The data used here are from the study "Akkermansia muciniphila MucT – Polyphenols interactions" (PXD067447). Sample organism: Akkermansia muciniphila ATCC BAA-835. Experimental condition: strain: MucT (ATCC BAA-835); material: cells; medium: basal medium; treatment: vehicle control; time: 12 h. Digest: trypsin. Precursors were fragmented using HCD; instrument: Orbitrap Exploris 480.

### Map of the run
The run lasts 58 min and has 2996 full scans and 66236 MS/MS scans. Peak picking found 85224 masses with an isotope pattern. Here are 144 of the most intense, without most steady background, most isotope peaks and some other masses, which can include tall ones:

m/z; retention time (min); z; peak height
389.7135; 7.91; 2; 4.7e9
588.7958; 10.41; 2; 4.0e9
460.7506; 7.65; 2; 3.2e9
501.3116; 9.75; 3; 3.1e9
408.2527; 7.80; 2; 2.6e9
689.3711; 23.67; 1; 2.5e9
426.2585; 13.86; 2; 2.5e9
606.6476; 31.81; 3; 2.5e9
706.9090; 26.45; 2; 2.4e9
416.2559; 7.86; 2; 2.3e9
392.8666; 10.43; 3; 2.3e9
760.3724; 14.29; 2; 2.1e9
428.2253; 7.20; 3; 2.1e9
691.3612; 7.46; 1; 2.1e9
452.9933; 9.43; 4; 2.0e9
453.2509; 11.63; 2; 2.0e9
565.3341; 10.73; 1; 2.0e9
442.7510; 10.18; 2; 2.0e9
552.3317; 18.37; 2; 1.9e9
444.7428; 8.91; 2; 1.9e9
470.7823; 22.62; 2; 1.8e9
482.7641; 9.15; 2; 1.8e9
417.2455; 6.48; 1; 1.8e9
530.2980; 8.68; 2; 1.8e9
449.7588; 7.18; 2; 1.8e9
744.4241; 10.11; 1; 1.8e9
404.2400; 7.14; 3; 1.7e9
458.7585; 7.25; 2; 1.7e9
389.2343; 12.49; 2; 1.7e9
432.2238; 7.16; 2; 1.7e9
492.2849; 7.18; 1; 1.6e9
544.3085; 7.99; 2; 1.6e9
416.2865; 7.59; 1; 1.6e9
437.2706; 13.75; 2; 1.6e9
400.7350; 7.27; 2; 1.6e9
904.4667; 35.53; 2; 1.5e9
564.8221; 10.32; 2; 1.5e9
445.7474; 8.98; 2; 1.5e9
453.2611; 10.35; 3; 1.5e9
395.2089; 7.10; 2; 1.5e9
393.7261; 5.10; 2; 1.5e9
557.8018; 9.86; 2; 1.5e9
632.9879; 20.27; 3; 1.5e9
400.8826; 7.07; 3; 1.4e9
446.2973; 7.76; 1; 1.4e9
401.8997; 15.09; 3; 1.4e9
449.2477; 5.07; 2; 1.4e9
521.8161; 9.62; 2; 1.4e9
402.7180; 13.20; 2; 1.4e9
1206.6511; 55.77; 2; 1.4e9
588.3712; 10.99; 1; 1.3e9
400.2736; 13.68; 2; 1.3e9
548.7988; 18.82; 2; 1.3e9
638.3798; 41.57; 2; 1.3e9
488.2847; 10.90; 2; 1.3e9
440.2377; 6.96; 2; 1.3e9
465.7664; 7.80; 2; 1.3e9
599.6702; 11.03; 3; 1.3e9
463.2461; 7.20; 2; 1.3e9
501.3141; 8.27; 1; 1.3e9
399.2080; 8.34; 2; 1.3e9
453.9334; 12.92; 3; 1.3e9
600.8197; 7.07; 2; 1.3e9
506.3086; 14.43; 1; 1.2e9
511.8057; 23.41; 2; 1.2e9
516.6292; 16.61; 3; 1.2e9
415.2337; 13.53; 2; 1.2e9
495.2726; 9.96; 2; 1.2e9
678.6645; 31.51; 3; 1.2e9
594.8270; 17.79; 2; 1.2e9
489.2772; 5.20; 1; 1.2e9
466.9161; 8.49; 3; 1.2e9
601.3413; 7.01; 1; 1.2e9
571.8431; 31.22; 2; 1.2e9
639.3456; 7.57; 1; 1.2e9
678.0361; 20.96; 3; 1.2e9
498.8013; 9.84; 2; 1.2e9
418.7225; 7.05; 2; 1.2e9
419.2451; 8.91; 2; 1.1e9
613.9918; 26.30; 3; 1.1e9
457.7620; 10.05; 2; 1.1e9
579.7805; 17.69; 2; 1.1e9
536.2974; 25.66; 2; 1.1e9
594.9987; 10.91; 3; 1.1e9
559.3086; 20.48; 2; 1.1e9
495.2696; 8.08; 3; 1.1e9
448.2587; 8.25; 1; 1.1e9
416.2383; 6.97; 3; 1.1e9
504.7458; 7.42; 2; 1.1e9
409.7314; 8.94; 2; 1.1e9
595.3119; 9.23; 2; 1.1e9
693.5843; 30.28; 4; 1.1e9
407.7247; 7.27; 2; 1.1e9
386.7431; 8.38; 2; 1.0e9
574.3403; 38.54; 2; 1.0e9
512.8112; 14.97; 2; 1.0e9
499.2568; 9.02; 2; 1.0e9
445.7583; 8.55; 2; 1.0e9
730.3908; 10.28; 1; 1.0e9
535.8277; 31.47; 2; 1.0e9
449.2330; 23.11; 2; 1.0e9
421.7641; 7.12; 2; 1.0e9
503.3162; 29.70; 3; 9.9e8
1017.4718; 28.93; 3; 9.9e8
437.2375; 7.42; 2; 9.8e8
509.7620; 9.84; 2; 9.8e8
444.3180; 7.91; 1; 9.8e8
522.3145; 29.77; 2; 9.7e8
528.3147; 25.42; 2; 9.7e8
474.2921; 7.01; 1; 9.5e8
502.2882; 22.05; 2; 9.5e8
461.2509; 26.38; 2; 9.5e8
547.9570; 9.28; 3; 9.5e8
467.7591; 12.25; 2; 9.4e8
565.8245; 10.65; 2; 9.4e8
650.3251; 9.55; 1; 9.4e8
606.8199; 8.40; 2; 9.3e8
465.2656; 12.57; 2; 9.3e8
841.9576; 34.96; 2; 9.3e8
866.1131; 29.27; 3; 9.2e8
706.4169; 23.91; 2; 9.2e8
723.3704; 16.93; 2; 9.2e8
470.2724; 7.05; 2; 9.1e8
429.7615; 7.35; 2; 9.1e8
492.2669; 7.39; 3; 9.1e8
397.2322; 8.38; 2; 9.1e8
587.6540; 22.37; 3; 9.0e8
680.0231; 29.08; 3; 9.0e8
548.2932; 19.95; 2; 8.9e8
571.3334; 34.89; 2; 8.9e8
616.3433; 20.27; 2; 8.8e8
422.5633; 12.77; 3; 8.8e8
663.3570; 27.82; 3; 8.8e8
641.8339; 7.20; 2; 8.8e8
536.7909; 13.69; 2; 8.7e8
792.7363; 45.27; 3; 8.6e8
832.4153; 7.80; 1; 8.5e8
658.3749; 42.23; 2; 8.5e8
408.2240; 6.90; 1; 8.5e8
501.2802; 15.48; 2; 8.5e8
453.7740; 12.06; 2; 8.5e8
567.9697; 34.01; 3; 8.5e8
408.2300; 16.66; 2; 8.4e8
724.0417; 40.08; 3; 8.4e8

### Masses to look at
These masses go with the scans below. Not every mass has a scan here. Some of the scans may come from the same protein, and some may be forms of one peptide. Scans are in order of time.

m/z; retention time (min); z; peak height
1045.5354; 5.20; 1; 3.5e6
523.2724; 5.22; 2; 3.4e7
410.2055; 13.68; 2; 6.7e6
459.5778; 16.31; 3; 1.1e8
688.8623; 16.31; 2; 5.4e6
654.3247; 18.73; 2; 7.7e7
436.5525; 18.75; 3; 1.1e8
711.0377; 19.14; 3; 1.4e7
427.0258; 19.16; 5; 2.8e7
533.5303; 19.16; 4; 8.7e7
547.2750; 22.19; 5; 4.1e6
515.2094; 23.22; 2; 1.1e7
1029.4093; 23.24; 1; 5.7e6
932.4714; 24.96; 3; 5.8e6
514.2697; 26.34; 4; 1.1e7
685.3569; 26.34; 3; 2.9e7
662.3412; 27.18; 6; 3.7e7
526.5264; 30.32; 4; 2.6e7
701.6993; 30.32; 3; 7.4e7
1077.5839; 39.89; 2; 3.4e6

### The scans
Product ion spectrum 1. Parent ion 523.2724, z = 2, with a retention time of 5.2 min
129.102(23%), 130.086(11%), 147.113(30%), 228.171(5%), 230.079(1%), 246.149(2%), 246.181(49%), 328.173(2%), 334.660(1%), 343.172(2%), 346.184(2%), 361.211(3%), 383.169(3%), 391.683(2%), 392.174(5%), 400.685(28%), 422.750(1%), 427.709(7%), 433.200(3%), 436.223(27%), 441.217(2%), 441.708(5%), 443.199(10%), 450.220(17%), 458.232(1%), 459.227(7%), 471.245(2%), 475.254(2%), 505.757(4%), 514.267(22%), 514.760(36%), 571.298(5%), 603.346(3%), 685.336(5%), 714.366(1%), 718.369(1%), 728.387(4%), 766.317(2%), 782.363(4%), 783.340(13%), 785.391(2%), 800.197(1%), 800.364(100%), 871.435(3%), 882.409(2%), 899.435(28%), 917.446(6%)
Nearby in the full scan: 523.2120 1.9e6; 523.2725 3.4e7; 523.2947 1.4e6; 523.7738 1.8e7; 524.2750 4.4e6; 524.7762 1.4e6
Marked peaks: {"b(7)": 800.364, "y(2)": 246.181, "precursor-NH3^2": 514.760, "y(1)": 147.113, "b(7)^2": 400.685, "b(8)": 899.435, "y(1)-H2O": 129.102, "precursor-H2O^2": 514.267, "b(8)^2": 450.220, "b(7)-NH3": 783.340, "y(1)-NH3": 130.086, "b(4)": 443.199, "b(8)-NH3^2": 441.708, "y(2)-H2O": 228.171, "b(5)": 571.298, "b(6)": 685.336, "b(7)-NH3^2": 392.174, "y(5)": 603.346, "y(3)": 361.211, "a(8)": 871.435, "b(8)-H2O^2": 441.217, "b(7)-H2O^2": 391.683, "b(8)-NH3": 882.409, "b(6)^2": 343.172, "y(4)": 475.254, "b(3)": 328.173, "b(6)-NH3^2": 334.660, "y(6)": 718.369, "internal ND": 230.079}
Possible identities: {"NGRDKNDVK": "99%"}
From: beta-N-acetylhexosaminidase (Amuc_1032, B2UQX3)

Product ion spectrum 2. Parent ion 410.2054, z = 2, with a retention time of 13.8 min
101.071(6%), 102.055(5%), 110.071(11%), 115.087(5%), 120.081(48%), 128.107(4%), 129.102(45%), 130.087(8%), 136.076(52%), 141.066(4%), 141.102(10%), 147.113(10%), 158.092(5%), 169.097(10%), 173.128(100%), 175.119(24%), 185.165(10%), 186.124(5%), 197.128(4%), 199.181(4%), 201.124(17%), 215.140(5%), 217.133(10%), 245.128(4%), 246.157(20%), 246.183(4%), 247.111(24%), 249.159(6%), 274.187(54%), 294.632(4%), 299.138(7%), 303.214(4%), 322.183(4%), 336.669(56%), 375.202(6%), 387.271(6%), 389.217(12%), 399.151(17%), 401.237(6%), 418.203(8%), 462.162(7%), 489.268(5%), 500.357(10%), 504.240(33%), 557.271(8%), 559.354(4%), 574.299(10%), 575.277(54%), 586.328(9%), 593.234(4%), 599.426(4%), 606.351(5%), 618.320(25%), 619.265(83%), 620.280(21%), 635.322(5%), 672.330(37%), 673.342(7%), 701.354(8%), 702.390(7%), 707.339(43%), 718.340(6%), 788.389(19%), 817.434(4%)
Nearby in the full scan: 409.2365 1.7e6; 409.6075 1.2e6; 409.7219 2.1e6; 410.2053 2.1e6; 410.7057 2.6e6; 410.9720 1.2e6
Marked peaks: {"y(6)^2": 336.669, "y(2)": 274.187, "y(5)": 575.277, "Imm-F": 120.081, "y(6)": 672.330, "y(4)": 504.240, "y(1)": 175.119, "internal PADD": 399.151, "y(3)": 389.217, "a(2)": 217.133, "y(5)-H2O": 557.271, "y(1)-NH3": 158.092, "b(2)": 245.128}
Possible identities: {"FPADDVR": "99%"}
From: beta-N-acetylhexosaminidase (Amuc_1032, B2UQX3)

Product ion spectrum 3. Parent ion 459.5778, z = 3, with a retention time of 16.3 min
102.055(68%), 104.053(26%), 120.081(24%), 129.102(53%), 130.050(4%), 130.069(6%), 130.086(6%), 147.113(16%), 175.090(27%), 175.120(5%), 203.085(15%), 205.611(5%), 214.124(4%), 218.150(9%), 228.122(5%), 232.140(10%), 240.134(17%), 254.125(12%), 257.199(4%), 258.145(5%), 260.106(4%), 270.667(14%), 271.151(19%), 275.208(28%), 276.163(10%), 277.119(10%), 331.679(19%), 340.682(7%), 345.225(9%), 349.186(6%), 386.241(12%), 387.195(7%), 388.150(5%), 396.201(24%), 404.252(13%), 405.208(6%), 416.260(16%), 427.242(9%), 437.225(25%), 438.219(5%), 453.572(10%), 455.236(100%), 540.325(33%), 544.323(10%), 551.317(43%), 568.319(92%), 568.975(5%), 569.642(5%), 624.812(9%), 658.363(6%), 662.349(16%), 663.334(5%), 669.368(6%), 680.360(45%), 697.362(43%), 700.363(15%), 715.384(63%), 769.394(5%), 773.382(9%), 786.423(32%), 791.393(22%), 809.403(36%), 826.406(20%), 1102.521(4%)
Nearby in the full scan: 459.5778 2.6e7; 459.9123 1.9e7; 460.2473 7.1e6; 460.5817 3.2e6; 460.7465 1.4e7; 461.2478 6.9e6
Marked peaks: {"b(4)": 455.236, "b(5)": 568.319, "Imm-E": 102.055, "y(1)-H2O": 129.102, "y(5)": 680.360, "y(4)": 551.317, "b(6)": 697.362, "y(6)": 809.403, "a(5)": 540.325, "y(2)": 275.208, "b(4)-H2O": 437.225, "Imm-F": 120.081, "y(6)-H2O^2": 396.201, "y(6)-H2O": 791.393, "b(7)": 826.406, "y(5)-H2O^2": 331.679, "b(2)": 271.151, "internal EK-H2O": 240.134, "y(5)-H2O": 662.349, "y(1)": 147.113, "y(3)": 404.252, "b(2)-NH3": 254.125, "y(3)-H2O": 386.241, "y(4)^2": 276.163, "precursor-H2O^3": 453.572, "internal EF": 277.119, "a(4)": 427.242, "y(5)^2": 340.682, "a(6)": 669.368, "y(1)-NH3": 130.086, "y(6)^2": 405.208, "b(6)^2": 349.186, "y(5)-NH3": 663.334, "b(4)^2": 228.122, "internal EK": 258.145, "y(2)-H2O": 257.199, "b(9)": 1102.521}
Possible identities: {"NRPSLEEFEKK": "99%"}
From: beta-N-acetylhexosaminidase (Amuc_1032, B2UQX3)

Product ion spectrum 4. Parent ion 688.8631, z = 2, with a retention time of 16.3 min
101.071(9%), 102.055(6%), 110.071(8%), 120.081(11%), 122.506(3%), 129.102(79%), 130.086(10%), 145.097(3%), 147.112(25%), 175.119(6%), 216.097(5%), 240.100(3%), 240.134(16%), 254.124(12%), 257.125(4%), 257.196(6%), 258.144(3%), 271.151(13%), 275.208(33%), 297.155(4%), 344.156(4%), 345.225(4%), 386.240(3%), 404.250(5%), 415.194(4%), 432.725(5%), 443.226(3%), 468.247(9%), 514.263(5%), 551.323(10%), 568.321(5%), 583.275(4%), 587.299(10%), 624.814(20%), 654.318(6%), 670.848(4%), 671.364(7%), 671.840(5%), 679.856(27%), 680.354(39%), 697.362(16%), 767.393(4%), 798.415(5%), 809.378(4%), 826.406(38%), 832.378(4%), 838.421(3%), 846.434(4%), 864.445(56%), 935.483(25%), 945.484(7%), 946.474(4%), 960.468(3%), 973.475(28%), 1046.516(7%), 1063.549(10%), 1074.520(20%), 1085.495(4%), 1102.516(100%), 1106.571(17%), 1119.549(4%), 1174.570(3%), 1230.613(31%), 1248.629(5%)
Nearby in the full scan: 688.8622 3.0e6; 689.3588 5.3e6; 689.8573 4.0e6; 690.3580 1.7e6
Same neutral mass as scan 3, at another charge and at about the same time. The peaks in common include scan 3's b(6), b(7), b(9), y(1), y(2), y(3), y(4) and y(5).
Marked peaks: {"b(9)": 1102.516, "y(1)-H2O": 129.102, "y(5)": 680.354, "b(7)": 826.406, "y(2)": 275.208, "b(10)": 1230.613, "b(8)": 973.475, "precursor-H2O^2": 679.856, "y(1)": 147.112, "a(9)": 1074.520, "y(9)": 1106.571, "b(6)": 697.362, "internal EK-H2O": 240.134, "b(2)": 271.151, "b(2)-NH3": 254.124, "Imm-F": 120.081, "y(1)-NH3": 130.086, "y(4)": 551.323, "a(8)": 945.484, "y(2)-H2O": 257.196, "Imm-E": 102.055, "a(7)": 798.415, "b(5)": 568.321, "y(3)": 404.250, "b(9)-NH3": 1085.495, "b(7)-NH3": 809.378, "y(3)-H2O": 386.240, "internal EK": 258.144}
Possible identities: {"NRPSLEEFEKK": "99%"}
From: beta-N-acetylhexosaminidase (Amuc_1032, B2UQX3)
Likely interfering peptide: VSQQAPLADGTYK/2 at m/z 689.36, with b(4) 443.226, y(4) 468.247, b(5) 514.263, y(5) 583.275, y(7) 767.393, y(8) 864.445, y(9) 935.483, y(10) 1063.549

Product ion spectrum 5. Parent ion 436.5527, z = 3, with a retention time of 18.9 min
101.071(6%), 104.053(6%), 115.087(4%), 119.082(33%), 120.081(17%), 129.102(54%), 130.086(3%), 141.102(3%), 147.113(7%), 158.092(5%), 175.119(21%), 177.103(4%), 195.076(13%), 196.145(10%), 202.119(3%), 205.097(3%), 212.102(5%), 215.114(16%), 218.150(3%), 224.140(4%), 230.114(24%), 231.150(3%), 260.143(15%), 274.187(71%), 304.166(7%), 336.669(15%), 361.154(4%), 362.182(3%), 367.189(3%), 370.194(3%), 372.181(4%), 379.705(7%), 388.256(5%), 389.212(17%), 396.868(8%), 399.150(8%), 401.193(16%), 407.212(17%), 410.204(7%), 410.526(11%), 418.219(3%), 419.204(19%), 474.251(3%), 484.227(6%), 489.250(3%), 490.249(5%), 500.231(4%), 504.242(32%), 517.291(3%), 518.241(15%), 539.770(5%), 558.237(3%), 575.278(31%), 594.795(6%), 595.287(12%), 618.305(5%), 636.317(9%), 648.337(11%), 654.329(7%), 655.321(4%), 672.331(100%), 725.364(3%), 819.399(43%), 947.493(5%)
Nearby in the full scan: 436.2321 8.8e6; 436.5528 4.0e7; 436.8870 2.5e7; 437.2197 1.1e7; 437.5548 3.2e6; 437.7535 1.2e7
Against scan 2, the neutral mass is about 488.24 Da heavier. Shared peaks include scan 2's y(1), y(2), y(3), y(4), y(5), y(6) and y(6)^2.
Marked peaks: {"y(6)": 672.331, "y(2)": 274.187, "y(7)": 819.399, "y(4)": 504.242, "y(5)": 575.278, "b(2)": 230.114, "y(1)": 175.119, "Imm-F": 120.081, "y(3)": 389.212, "internal MKF": 407.212, "y(6)^2": 336.669, "internal MK": 260.143, "y(10)-NH3^2": 595.287, "b(5)": 636.317, "internal PADD": 399.150, "precursor^2": 654.329, "y(7)^2": 410.204, "y(10)-H2O^2": 594.795, "Imm-Q": 101.071, "Imm-M": 104.053, "y(8)": 947.493, "y(1)-NH3": 158.092, "b(2)-H2O": 212.102, "b(5)-H2O": 618.305, "y(9)^2": 539.770, "b(3)": 361.154, "y(8)^2": 474.251, "b(4)": 489.250, "a(2)": 202.119, "b(6)^2": 367.189}
Possible identities: {"TQMKFPADDVR": "99%"}
From: beta-N-acetylhexosaminidase (Amuc_1032, B2UQX3)

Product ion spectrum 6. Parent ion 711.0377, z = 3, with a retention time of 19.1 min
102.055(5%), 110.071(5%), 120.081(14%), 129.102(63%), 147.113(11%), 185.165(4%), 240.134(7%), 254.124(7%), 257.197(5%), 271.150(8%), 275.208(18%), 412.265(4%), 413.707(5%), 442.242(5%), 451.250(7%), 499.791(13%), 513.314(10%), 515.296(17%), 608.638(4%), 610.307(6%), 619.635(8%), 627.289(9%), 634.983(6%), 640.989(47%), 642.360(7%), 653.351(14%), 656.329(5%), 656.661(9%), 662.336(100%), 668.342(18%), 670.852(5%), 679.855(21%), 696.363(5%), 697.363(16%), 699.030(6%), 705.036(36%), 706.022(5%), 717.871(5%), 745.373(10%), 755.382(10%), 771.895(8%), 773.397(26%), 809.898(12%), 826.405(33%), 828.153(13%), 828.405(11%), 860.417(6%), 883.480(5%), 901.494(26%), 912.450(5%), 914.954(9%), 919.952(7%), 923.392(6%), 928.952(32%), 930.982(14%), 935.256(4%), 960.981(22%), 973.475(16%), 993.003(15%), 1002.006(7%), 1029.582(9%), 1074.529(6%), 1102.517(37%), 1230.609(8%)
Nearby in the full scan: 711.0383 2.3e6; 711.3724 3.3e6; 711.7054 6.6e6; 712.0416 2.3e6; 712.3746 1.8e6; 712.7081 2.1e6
Compared with scan 4, the neutral mass is about 754.38 Da heavier. Recurring here: that scan's b(2), b(6), b(7), b(8), b(9), b(10), y(1) and y(2).
Marked peaks: {"y(1)-H2O": 129.102, "b(9)": 1102.517, "precursor-H2O^3": 705.036, "b(7)": 826.405, "b(15)^2": 928.952, "y(6)": 773.397, "y(7)": 901.494, "b(11)^2": 679.855, "y(2)": 275.208, "y(8)^2": 515.296, "b(6)": 697.363, "b(8)": 973.475, "b(16)^2": 993.003, "y(10)^2": 653.351, "Imm-F": 120.081, "y(15)^2": 930.982, "b(13)^2": 809.898, "y(1)": 147.113, "y(6)-H2O": 755.382, "y(4)": 513.314, "b(12)^2": 745.373, "y(8)": 1029.582, "b(10)": 1230.609, "b(2)": 271.150, "y(7)^2": 451.250, "b(2)-NH3": 254.124, "b(15)-H2O^2": 919.952, "y(5)": 642.360, "b(14)^2": 860.417, "Imm-E": 102.055, "b(11)-H2O^2": 670.852, "y(7)-H2O": 883.480, "y(2)-H2O": 257.197, "b(7)^2": 413.707, "Imm-H": 110.071, "y(11)^2": 717.871, "y(7)-H2O^2": 442.242, "y(3)": 412.265}
Possible identities: {"NRPSLEEFEKKMETHKK": "99%"}
From: beta-N-acetylhexosaminidase (Amuc_1032, B2UQX3)

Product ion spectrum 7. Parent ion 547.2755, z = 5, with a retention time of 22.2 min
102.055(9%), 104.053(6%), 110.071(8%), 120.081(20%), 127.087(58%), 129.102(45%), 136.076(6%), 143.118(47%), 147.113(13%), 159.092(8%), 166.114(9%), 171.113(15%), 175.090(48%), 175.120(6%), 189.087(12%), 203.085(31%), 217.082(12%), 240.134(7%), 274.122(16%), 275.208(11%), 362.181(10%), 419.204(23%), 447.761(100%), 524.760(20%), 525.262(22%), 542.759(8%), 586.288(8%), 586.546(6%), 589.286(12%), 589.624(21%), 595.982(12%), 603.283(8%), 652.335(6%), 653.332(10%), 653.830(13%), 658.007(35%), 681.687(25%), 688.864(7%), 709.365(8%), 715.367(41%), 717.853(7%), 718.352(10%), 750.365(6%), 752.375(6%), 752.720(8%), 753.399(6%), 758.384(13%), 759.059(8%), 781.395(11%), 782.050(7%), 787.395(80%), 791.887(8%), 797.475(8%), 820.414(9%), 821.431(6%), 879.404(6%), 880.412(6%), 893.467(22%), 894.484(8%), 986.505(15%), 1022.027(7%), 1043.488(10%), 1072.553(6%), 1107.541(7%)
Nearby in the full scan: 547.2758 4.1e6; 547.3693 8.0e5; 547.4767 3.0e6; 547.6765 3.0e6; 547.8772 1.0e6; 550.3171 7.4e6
Marked peaks: {"y(20)^3": 787.395, "a(2)": 175.090, "internal AV-CO": 143.118, "y(1)-H2O": 129.102, "y(18)^3": 715.367, "y(16)^3": 658.007, "b(2)": 203.085, "y(17)^3": 681.687, "y(15)^2": 893.467, "Imm-F": 120.081, "b(3)": 274.122, "internal AV": 171.113, "y(16)^2": 986.505, "y(1)": 147.113, "y(19)^3": 758.384, "internal SE": 217.082, "internal SE-CO": 189.087, "y(15)^3": 595.982, "y(2)": 275.208, "y(21)^3": 820.414, "Imm-E": 102.055, "Imm-H": 110.071, "Imm-W": 159.092, "y(17)^2": 1022.027, "y(11)^2": 688.864, "Imm-M": 104.053, "y(18)^2": 1072.553}
Possible identities: {"AMAVSETAWGSHKNRPSLEEFEKK": "99%"}
From: beta-N-acetylhexosaminidase (Amuc_1032, B2UQX3)

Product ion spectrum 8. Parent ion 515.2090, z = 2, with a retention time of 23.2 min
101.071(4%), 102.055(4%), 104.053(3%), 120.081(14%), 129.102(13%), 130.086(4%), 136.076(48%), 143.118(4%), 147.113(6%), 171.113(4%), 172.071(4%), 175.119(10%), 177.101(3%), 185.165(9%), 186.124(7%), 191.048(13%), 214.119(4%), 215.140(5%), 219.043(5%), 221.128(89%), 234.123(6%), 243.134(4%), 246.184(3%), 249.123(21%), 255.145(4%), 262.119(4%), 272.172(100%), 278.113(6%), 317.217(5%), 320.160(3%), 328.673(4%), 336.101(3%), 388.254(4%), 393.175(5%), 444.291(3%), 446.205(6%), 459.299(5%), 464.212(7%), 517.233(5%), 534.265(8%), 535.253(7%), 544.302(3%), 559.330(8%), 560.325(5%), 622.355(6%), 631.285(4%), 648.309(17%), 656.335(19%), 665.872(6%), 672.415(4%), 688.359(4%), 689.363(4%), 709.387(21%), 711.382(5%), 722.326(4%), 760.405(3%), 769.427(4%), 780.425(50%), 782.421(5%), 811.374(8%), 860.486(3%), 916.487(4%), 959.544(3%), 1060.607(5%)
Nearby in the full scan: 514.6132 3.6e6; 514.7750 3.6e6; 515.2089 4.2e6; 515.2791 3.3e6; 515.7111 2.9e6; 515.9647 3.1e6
Marked peaks: {"y(2)": 272.172, "Imm-Y": 136.076, "y(5)": 648.309, "Imm-F": 120.081, "a(2)": 191.048, "y(1)": 175.119, "y(6)": 811.374, "y(4)": 534.265, "b(2)": 219.043, "y(5)-NH3": 631.285, "y(2)-NH3": 255.145}
Possible identities: {"DCYNFDPR": "99%"}
From: beta-N-acetylhexosaminidase (Amuc_1032, B2UQX3)

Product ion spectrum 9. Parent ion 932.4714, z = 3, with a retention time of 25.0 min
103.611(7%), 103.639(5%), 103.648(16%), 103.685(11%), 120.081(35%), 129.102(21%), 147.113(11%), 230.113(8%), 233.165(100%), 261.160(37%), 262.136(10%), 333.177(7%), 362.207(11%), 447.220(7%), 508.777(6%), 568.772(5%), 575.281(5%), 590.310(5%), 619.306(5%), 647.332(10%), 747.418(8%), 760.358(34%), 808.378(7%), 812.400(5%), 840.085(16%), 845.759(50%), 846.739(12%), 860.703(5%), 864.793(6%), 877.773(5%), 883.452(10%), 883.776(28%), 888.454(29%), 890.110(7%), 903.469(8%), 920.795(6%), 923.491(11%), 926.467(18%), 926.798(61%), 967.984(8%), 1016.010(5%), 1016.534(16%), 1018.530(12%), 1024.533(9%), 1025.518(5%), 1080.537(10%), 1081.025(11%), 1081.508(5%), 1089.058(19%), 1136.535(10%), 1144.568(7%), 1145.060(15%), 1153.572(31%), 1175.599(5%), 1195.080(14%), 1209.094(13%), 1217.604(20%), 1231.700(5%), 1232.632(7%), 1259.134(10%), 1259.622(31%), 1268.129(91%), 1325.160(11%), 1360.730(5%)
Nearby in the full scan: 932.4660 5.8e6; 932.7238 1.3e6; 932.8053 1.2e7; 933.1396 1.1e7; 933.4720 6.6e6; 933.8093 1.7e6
Marked peaks: {"a(2)": 233.165, "y(21)^2": 1268.129, "precursor-NH3^3": 926.798, "b(2)": 261.160, "Imm-F": 120.081, "y(7)": 760.358, "y(21)-NH3^2": 1259.622, "y(19)^2": 1153.572, "y(8)": 888.454, "y(1)-H2O": 129.102, "y(20)^2": 1217.604, "y(18)^2": 1089.058, "precursor-H2O^3": 926.467, "y(19)-NH3^2": 1145.060, "y(20)-NH3^2": 1209.094, "b(16)^2": 1018.530, "y(1)": 147.113, "b(3)": 362.207, "b(22)^2": 1325.160, "y(18)-NH3^2": 1080.537, "y(11)^2": 647.332, "y(22)^3": 883.452, "y(2)": 262.136, "b(21)-NH3^2": 1259.134, "y(17)^2": 1024.533, "internal TQ": 230.113, "y(15)^2": 903.469, "y(16)^2": 967.984, "y(19)-H2O^2": 1144.568, "y(4)": 447.220, "y(3)": 333.177, "y(9)^2": 508.777, "y(10)^2": 590.310, "y(17)-NH3^2": 1016.010, "b(5)": 619.306, "y(5)": 575.281}
Possible identities: {"FITQEEIERINENYKKGQQNADK": "99%"}
From: beta-N-acetylhexosaminidase (Amuc_1032, B2UQX3)

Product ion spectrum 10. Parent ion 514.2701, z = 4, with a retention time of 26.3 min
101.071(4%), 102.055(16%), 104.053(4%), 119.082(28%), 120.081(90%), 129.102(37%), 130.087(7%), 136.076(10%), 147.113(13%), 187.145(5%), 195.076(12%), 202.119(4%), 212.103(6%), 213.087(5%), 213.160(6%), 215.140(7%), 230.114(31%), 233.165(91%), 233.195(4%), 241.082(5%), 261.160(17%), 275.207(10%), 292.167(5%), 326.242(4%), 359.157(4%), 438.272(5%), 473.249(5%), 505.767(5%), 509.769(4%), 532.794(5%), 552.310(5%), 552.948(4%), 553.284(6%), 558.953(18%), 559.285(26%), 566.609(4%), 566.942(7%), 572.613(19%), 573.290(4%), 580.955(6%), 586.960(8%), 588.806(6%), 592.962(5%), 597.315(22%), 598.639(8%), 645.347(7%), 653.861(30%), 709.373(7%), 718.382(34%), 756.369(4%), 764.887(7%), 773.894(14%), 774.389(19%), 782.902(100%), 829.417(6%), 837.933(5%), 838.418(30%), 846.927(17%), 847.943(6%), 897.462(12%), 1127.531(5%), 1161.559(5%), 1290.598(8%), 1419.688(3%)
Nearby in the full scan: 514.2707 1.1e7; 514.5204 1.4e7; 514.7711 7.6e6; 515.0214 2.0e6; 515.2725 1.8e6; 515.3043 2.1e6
Compared with scan 9, this peptide measures about 741.34 Da lighter. Recurring here: scan 9's b(2) and y(1). Shifted by that mass, divided by the ion's charge: scan 9's y(15)^2 to 532.794 (y(8)^2 here), y(16)^2 to 597.315 (y(9)^2 here), y(17)^2 to 653.861 (y(10)^2 here), y(18)^2 to 718.382 (y(11)^2 here), y(19)^2 to 782.902 (y(12)^2 here).
Marked peaks: {"y(12)^2": 782.902, "a(2)": 233.165, "Imm-F": 120.081, "y(1)-H2O": 129.102, "y(11)^2": 718.382, "internal TQ": 230.114, "y(10)^2": 653.861, "y(13)-NH3^2": 838.418, "y(9)^2": 597.315, "y(12)-NH3^2": 774.389, "b(2)": 261.160, "y(13)^2": 846.927, "Imm-E": 102.055, "y(12)-H2O^2": 773.894, "y(1)": 147.113, "y(14)^2": 897.462, "Imm-Y": 136.076, "y(2)": 275.207, "y(14)^3": 598.639, "y(11)-H2O^2": 709.373, "y(1)-NH3": 130.087, "y(10)-NH3^2": 645.347, "internal IT": 215.140, "y(9)-NH3^2": 588.806, "internal TQ-H2O": 212.103, "y(4)": 552.310, "y(3)": 438.272, "internal YK": 292.167, "y(8)^2": 532.794, "internal IT-CO": 187.145, "y(13)-H2O^2": 837.933, "internal TQ-CO": 202.119, "precursor-H2O^4": 509.769, "internal TQE": 359.157, "Imm-Q": 101.071}
Possible identities: {"FITQEEIERINENYKK": "99%"}
From: beta-N-acetylhexosaminidase (Amuc_1032, B2UQX3)

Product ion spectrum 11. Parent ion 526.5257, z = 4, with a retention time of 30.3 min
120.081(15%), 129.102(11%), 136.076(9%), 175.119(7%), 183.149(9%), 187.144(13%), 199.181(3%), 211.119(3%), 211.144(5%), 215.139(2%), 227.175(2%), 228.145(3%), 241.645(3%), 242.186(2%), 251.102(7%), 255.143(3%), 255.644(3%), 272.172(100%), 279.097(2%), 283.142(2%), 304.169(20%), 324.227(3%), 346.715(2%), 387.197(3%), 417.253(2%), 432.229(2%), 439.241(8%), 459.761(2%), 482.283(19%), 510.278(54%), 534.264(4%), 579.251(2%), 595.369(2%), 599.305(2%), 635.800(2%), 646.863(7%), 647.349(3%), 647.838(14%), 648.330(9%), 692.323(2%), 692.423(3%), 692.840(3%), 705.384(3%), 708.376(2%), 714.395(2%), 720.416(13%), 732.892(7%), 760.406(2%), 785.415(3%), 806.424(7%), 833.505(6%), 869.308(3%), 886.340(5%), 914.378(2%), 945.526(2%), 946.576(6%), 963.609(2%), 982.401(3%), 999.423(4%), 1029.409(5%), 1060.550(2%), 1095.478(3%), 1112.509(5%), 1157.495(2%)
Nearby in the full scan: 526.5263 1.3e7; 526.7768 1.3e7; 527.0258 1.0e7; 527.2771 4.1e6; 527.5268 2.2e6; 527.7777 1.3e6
Against scan 8, the neutral mass is about 1073.67 Da heavier. Shared peaks include scan 8's y(1), y(2) and y(4).
Marked peaks: {"y(2)": 272.172, "b(6)": 510.278, "b(7)^2": 304.169, "a(6)": 482.283, "Imm-F": 120.081, "b(8)": 720.416, "internal PI-CO": 183.149, "Imm-Y": 136.076, "b(5)": 439.241, "y(1)": 175.119, "b(13)^2": 646.863, "b(10)": 946.576, "b(9)": 833.505, "y(8)": 1029.409, "internal PI": 211.144, "y(4)": 534.264, "b(15)^2": 785.415, "internal IL-CO": 199.181, "b(2)": 228.145, "a(8)": 692.423, "y(3)": 387.197, "b(2)-NH3": 211.119, "internal PIL": 324.227, "b(6)^2": 255.644, "y(2)-NH3": 255.143, "internal LK": 242.186, "y(9)": 1157.495, "b(9)^2": 417.253, "internal IL": 227.175, "y(9)^2": 579.251, "y(7)": 914.378, "internal PGGA": 283.142, "y(10)^2": 635.800}
Possible identities: {"ARPGGAPILLKDCYNFDPR": "99%"}
From: beta-N-acetylhexosaminidase (Amuc_1032, B2UQX3)

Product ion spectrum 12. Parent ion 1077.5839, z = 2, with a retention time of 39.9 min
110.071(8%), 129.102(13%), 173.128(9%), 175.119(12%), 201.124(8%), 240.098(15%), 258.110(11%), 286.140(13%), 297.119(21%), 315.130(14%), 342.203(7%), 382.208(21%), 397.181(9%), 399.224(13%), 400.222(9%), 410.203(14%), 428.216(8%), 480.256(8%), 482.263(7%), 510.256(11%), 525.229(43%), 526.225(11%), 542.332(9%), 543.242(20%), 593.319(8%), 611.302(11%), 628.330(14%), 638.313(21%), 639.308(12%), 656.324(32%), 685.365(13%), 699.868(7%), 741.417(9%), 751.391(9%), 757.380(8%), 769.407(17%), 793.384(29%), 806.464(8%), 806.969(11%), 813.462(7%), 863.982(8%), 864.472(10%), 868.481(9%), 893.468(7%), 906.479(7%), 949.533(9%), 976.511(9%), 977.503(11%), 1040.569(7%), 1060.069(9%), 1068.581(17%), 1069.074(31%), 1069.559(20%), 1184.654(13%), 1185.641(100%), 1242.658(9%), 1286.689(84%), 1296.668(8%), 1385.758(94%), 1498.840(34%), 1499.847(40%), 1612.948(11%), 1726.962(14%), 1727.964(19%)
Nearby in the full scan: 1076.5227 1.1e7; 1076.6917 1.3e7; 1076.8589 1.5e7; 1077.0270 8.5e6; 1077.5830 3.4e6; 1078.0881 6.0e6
Marked peaks: {"y(9)": 1185.641, "y(11)": 1385.758, "y(10)": 1286.689, "b(5)-H2O": 525.229, "y(12) M+1": 1499.847, "y(12)": 1498.840, "b(6)": 656.324, "precursor-NH3^2": 1069.074, "b(3)-H2O": 297.119, "b(6)-H2O": 638.313, "b(5)": 543.242, "y(14) M+1": 1727.964, "b(7)": 769.407, "precursor-H2O^2": 1068.581, "b(2)-H2O": 240.098, "a(6)": 628.330, "b(3)": 315.130, "y(14)": 1726.962, "b(4)-H2O": 410.203, "internal GID": 286.140, "y(5)": 685.365, "internal GIDL": 399.224, "b(6)-NH3": 639.308, "y(1)": 175.119, "b(2)": 258.110, "y(13)^2 M+1": 806.969, "b(7)-H2O": 751.391, "internal VT-CO": 173.128, "y(12)-NH3^2": 741.417, "a(4)": 400.222, "b(8)": 868.481, "internal VT": 201.124, "b(4)": 428.216, "y(9)^2": 593.319, "y(13)^2": 806.464, "y(14)^2": 863.982, "y(6)": 813.462, "internal IDL": 342.203}
Possible identities: {"EQGIDLIVTPQFKYYLAR": "99%"}
From: beta-N-acetylhexosaminidase (Amuc_1032, B2UQX3)

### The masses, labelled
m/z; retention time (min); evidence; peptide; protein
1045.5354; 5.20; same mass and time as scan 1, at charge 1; NGRDKNDVK; beta-N-acetylhexosaminidase (B2UQX3)
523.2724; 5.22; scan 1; NGRDKNDVK; beta-N-acetylhexosaminidase (B2UQX3)
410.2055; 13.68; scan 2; FPADDVR; beta-N-acetylhexosaminidase (B2UQX3)
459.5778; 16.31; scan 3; NRPSLEEFEKK; beta-N-acetylhexosaminidase (B2UQX3)
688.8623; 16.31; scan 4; NRPSLEEFEKK; beta-N-acetylhexosaminidase (B2UQX3)
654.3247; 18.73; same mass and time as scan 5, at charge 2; TQMKFPADDVR; beta-N-acetylhexosaminidase (B2UQX3)
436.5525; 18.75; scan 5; TQMKFPADDVR; beta-N-acetylhexosaminidase (B2UQX3)
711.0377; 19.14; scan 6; NRPSLEEFEKKMETHKK; beta-N-acetylhexosaminidase (B2UQX3)
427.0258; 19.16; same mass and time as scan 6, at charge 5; NRPSLEEFEKKMETHKK; beta-N-acetylhexosaminidase (B2UQX3)
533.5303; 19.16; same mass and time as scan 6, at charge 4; NRPSLEEFEKKMETHKK; beta-N-acetylhexosaminidase (B2UQX3)
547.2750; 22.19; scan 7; AMAVSETAWGSHKNRPSLEEFEKK; beta-N-acetylhexosaminidase (B2UQX3)
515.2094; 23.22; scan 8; DCYNFDPR; beta-N-acetylhexosaminidase (B2UQX3)
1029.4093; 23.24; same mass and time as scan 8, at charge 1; DCYNFDPR; beta-N-acetylhexosaminidase (B2UQX3)
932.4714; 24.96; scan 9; FITQEEIERINENYKKGQQNADK; beta-N-acetylhexosaminidase (B2UQX3)
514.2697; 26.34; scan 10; FITQEEIERINENYKK; beta-N-acetylhexosaminidase (B2UQX3)
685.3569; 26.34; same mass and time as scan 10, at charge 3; FITQEEIERINENYKK; beta-N-acetylhexosaminidase (B2UQX3)
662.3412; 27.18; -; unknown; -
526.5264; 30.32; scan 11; ARPGGAPILLKDCYNFDPR; beta-N-acetylhexosaminidase (B2UQX3)
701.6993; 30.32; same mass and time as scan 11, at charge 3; ARPGGAPILLKDCYNFDPR; beta-N-acetylhexosaminidase (B2UQX3)
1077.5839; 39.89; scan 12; EQGIDLIVTPQFKYYLAR; beta-N-acetylhexosaminidase (B2UQX3)

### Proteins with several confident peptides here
- Scans 1, 2, 3, 4, 5, 6, 7, 8, 9, 10, 11 and 12: 11 peptides of beta-N-acetylhexosaminidase (Amuc_1032, B2UQX3). These scans cover residues 360-416, 444-473 and 496-518 of its 518 residues.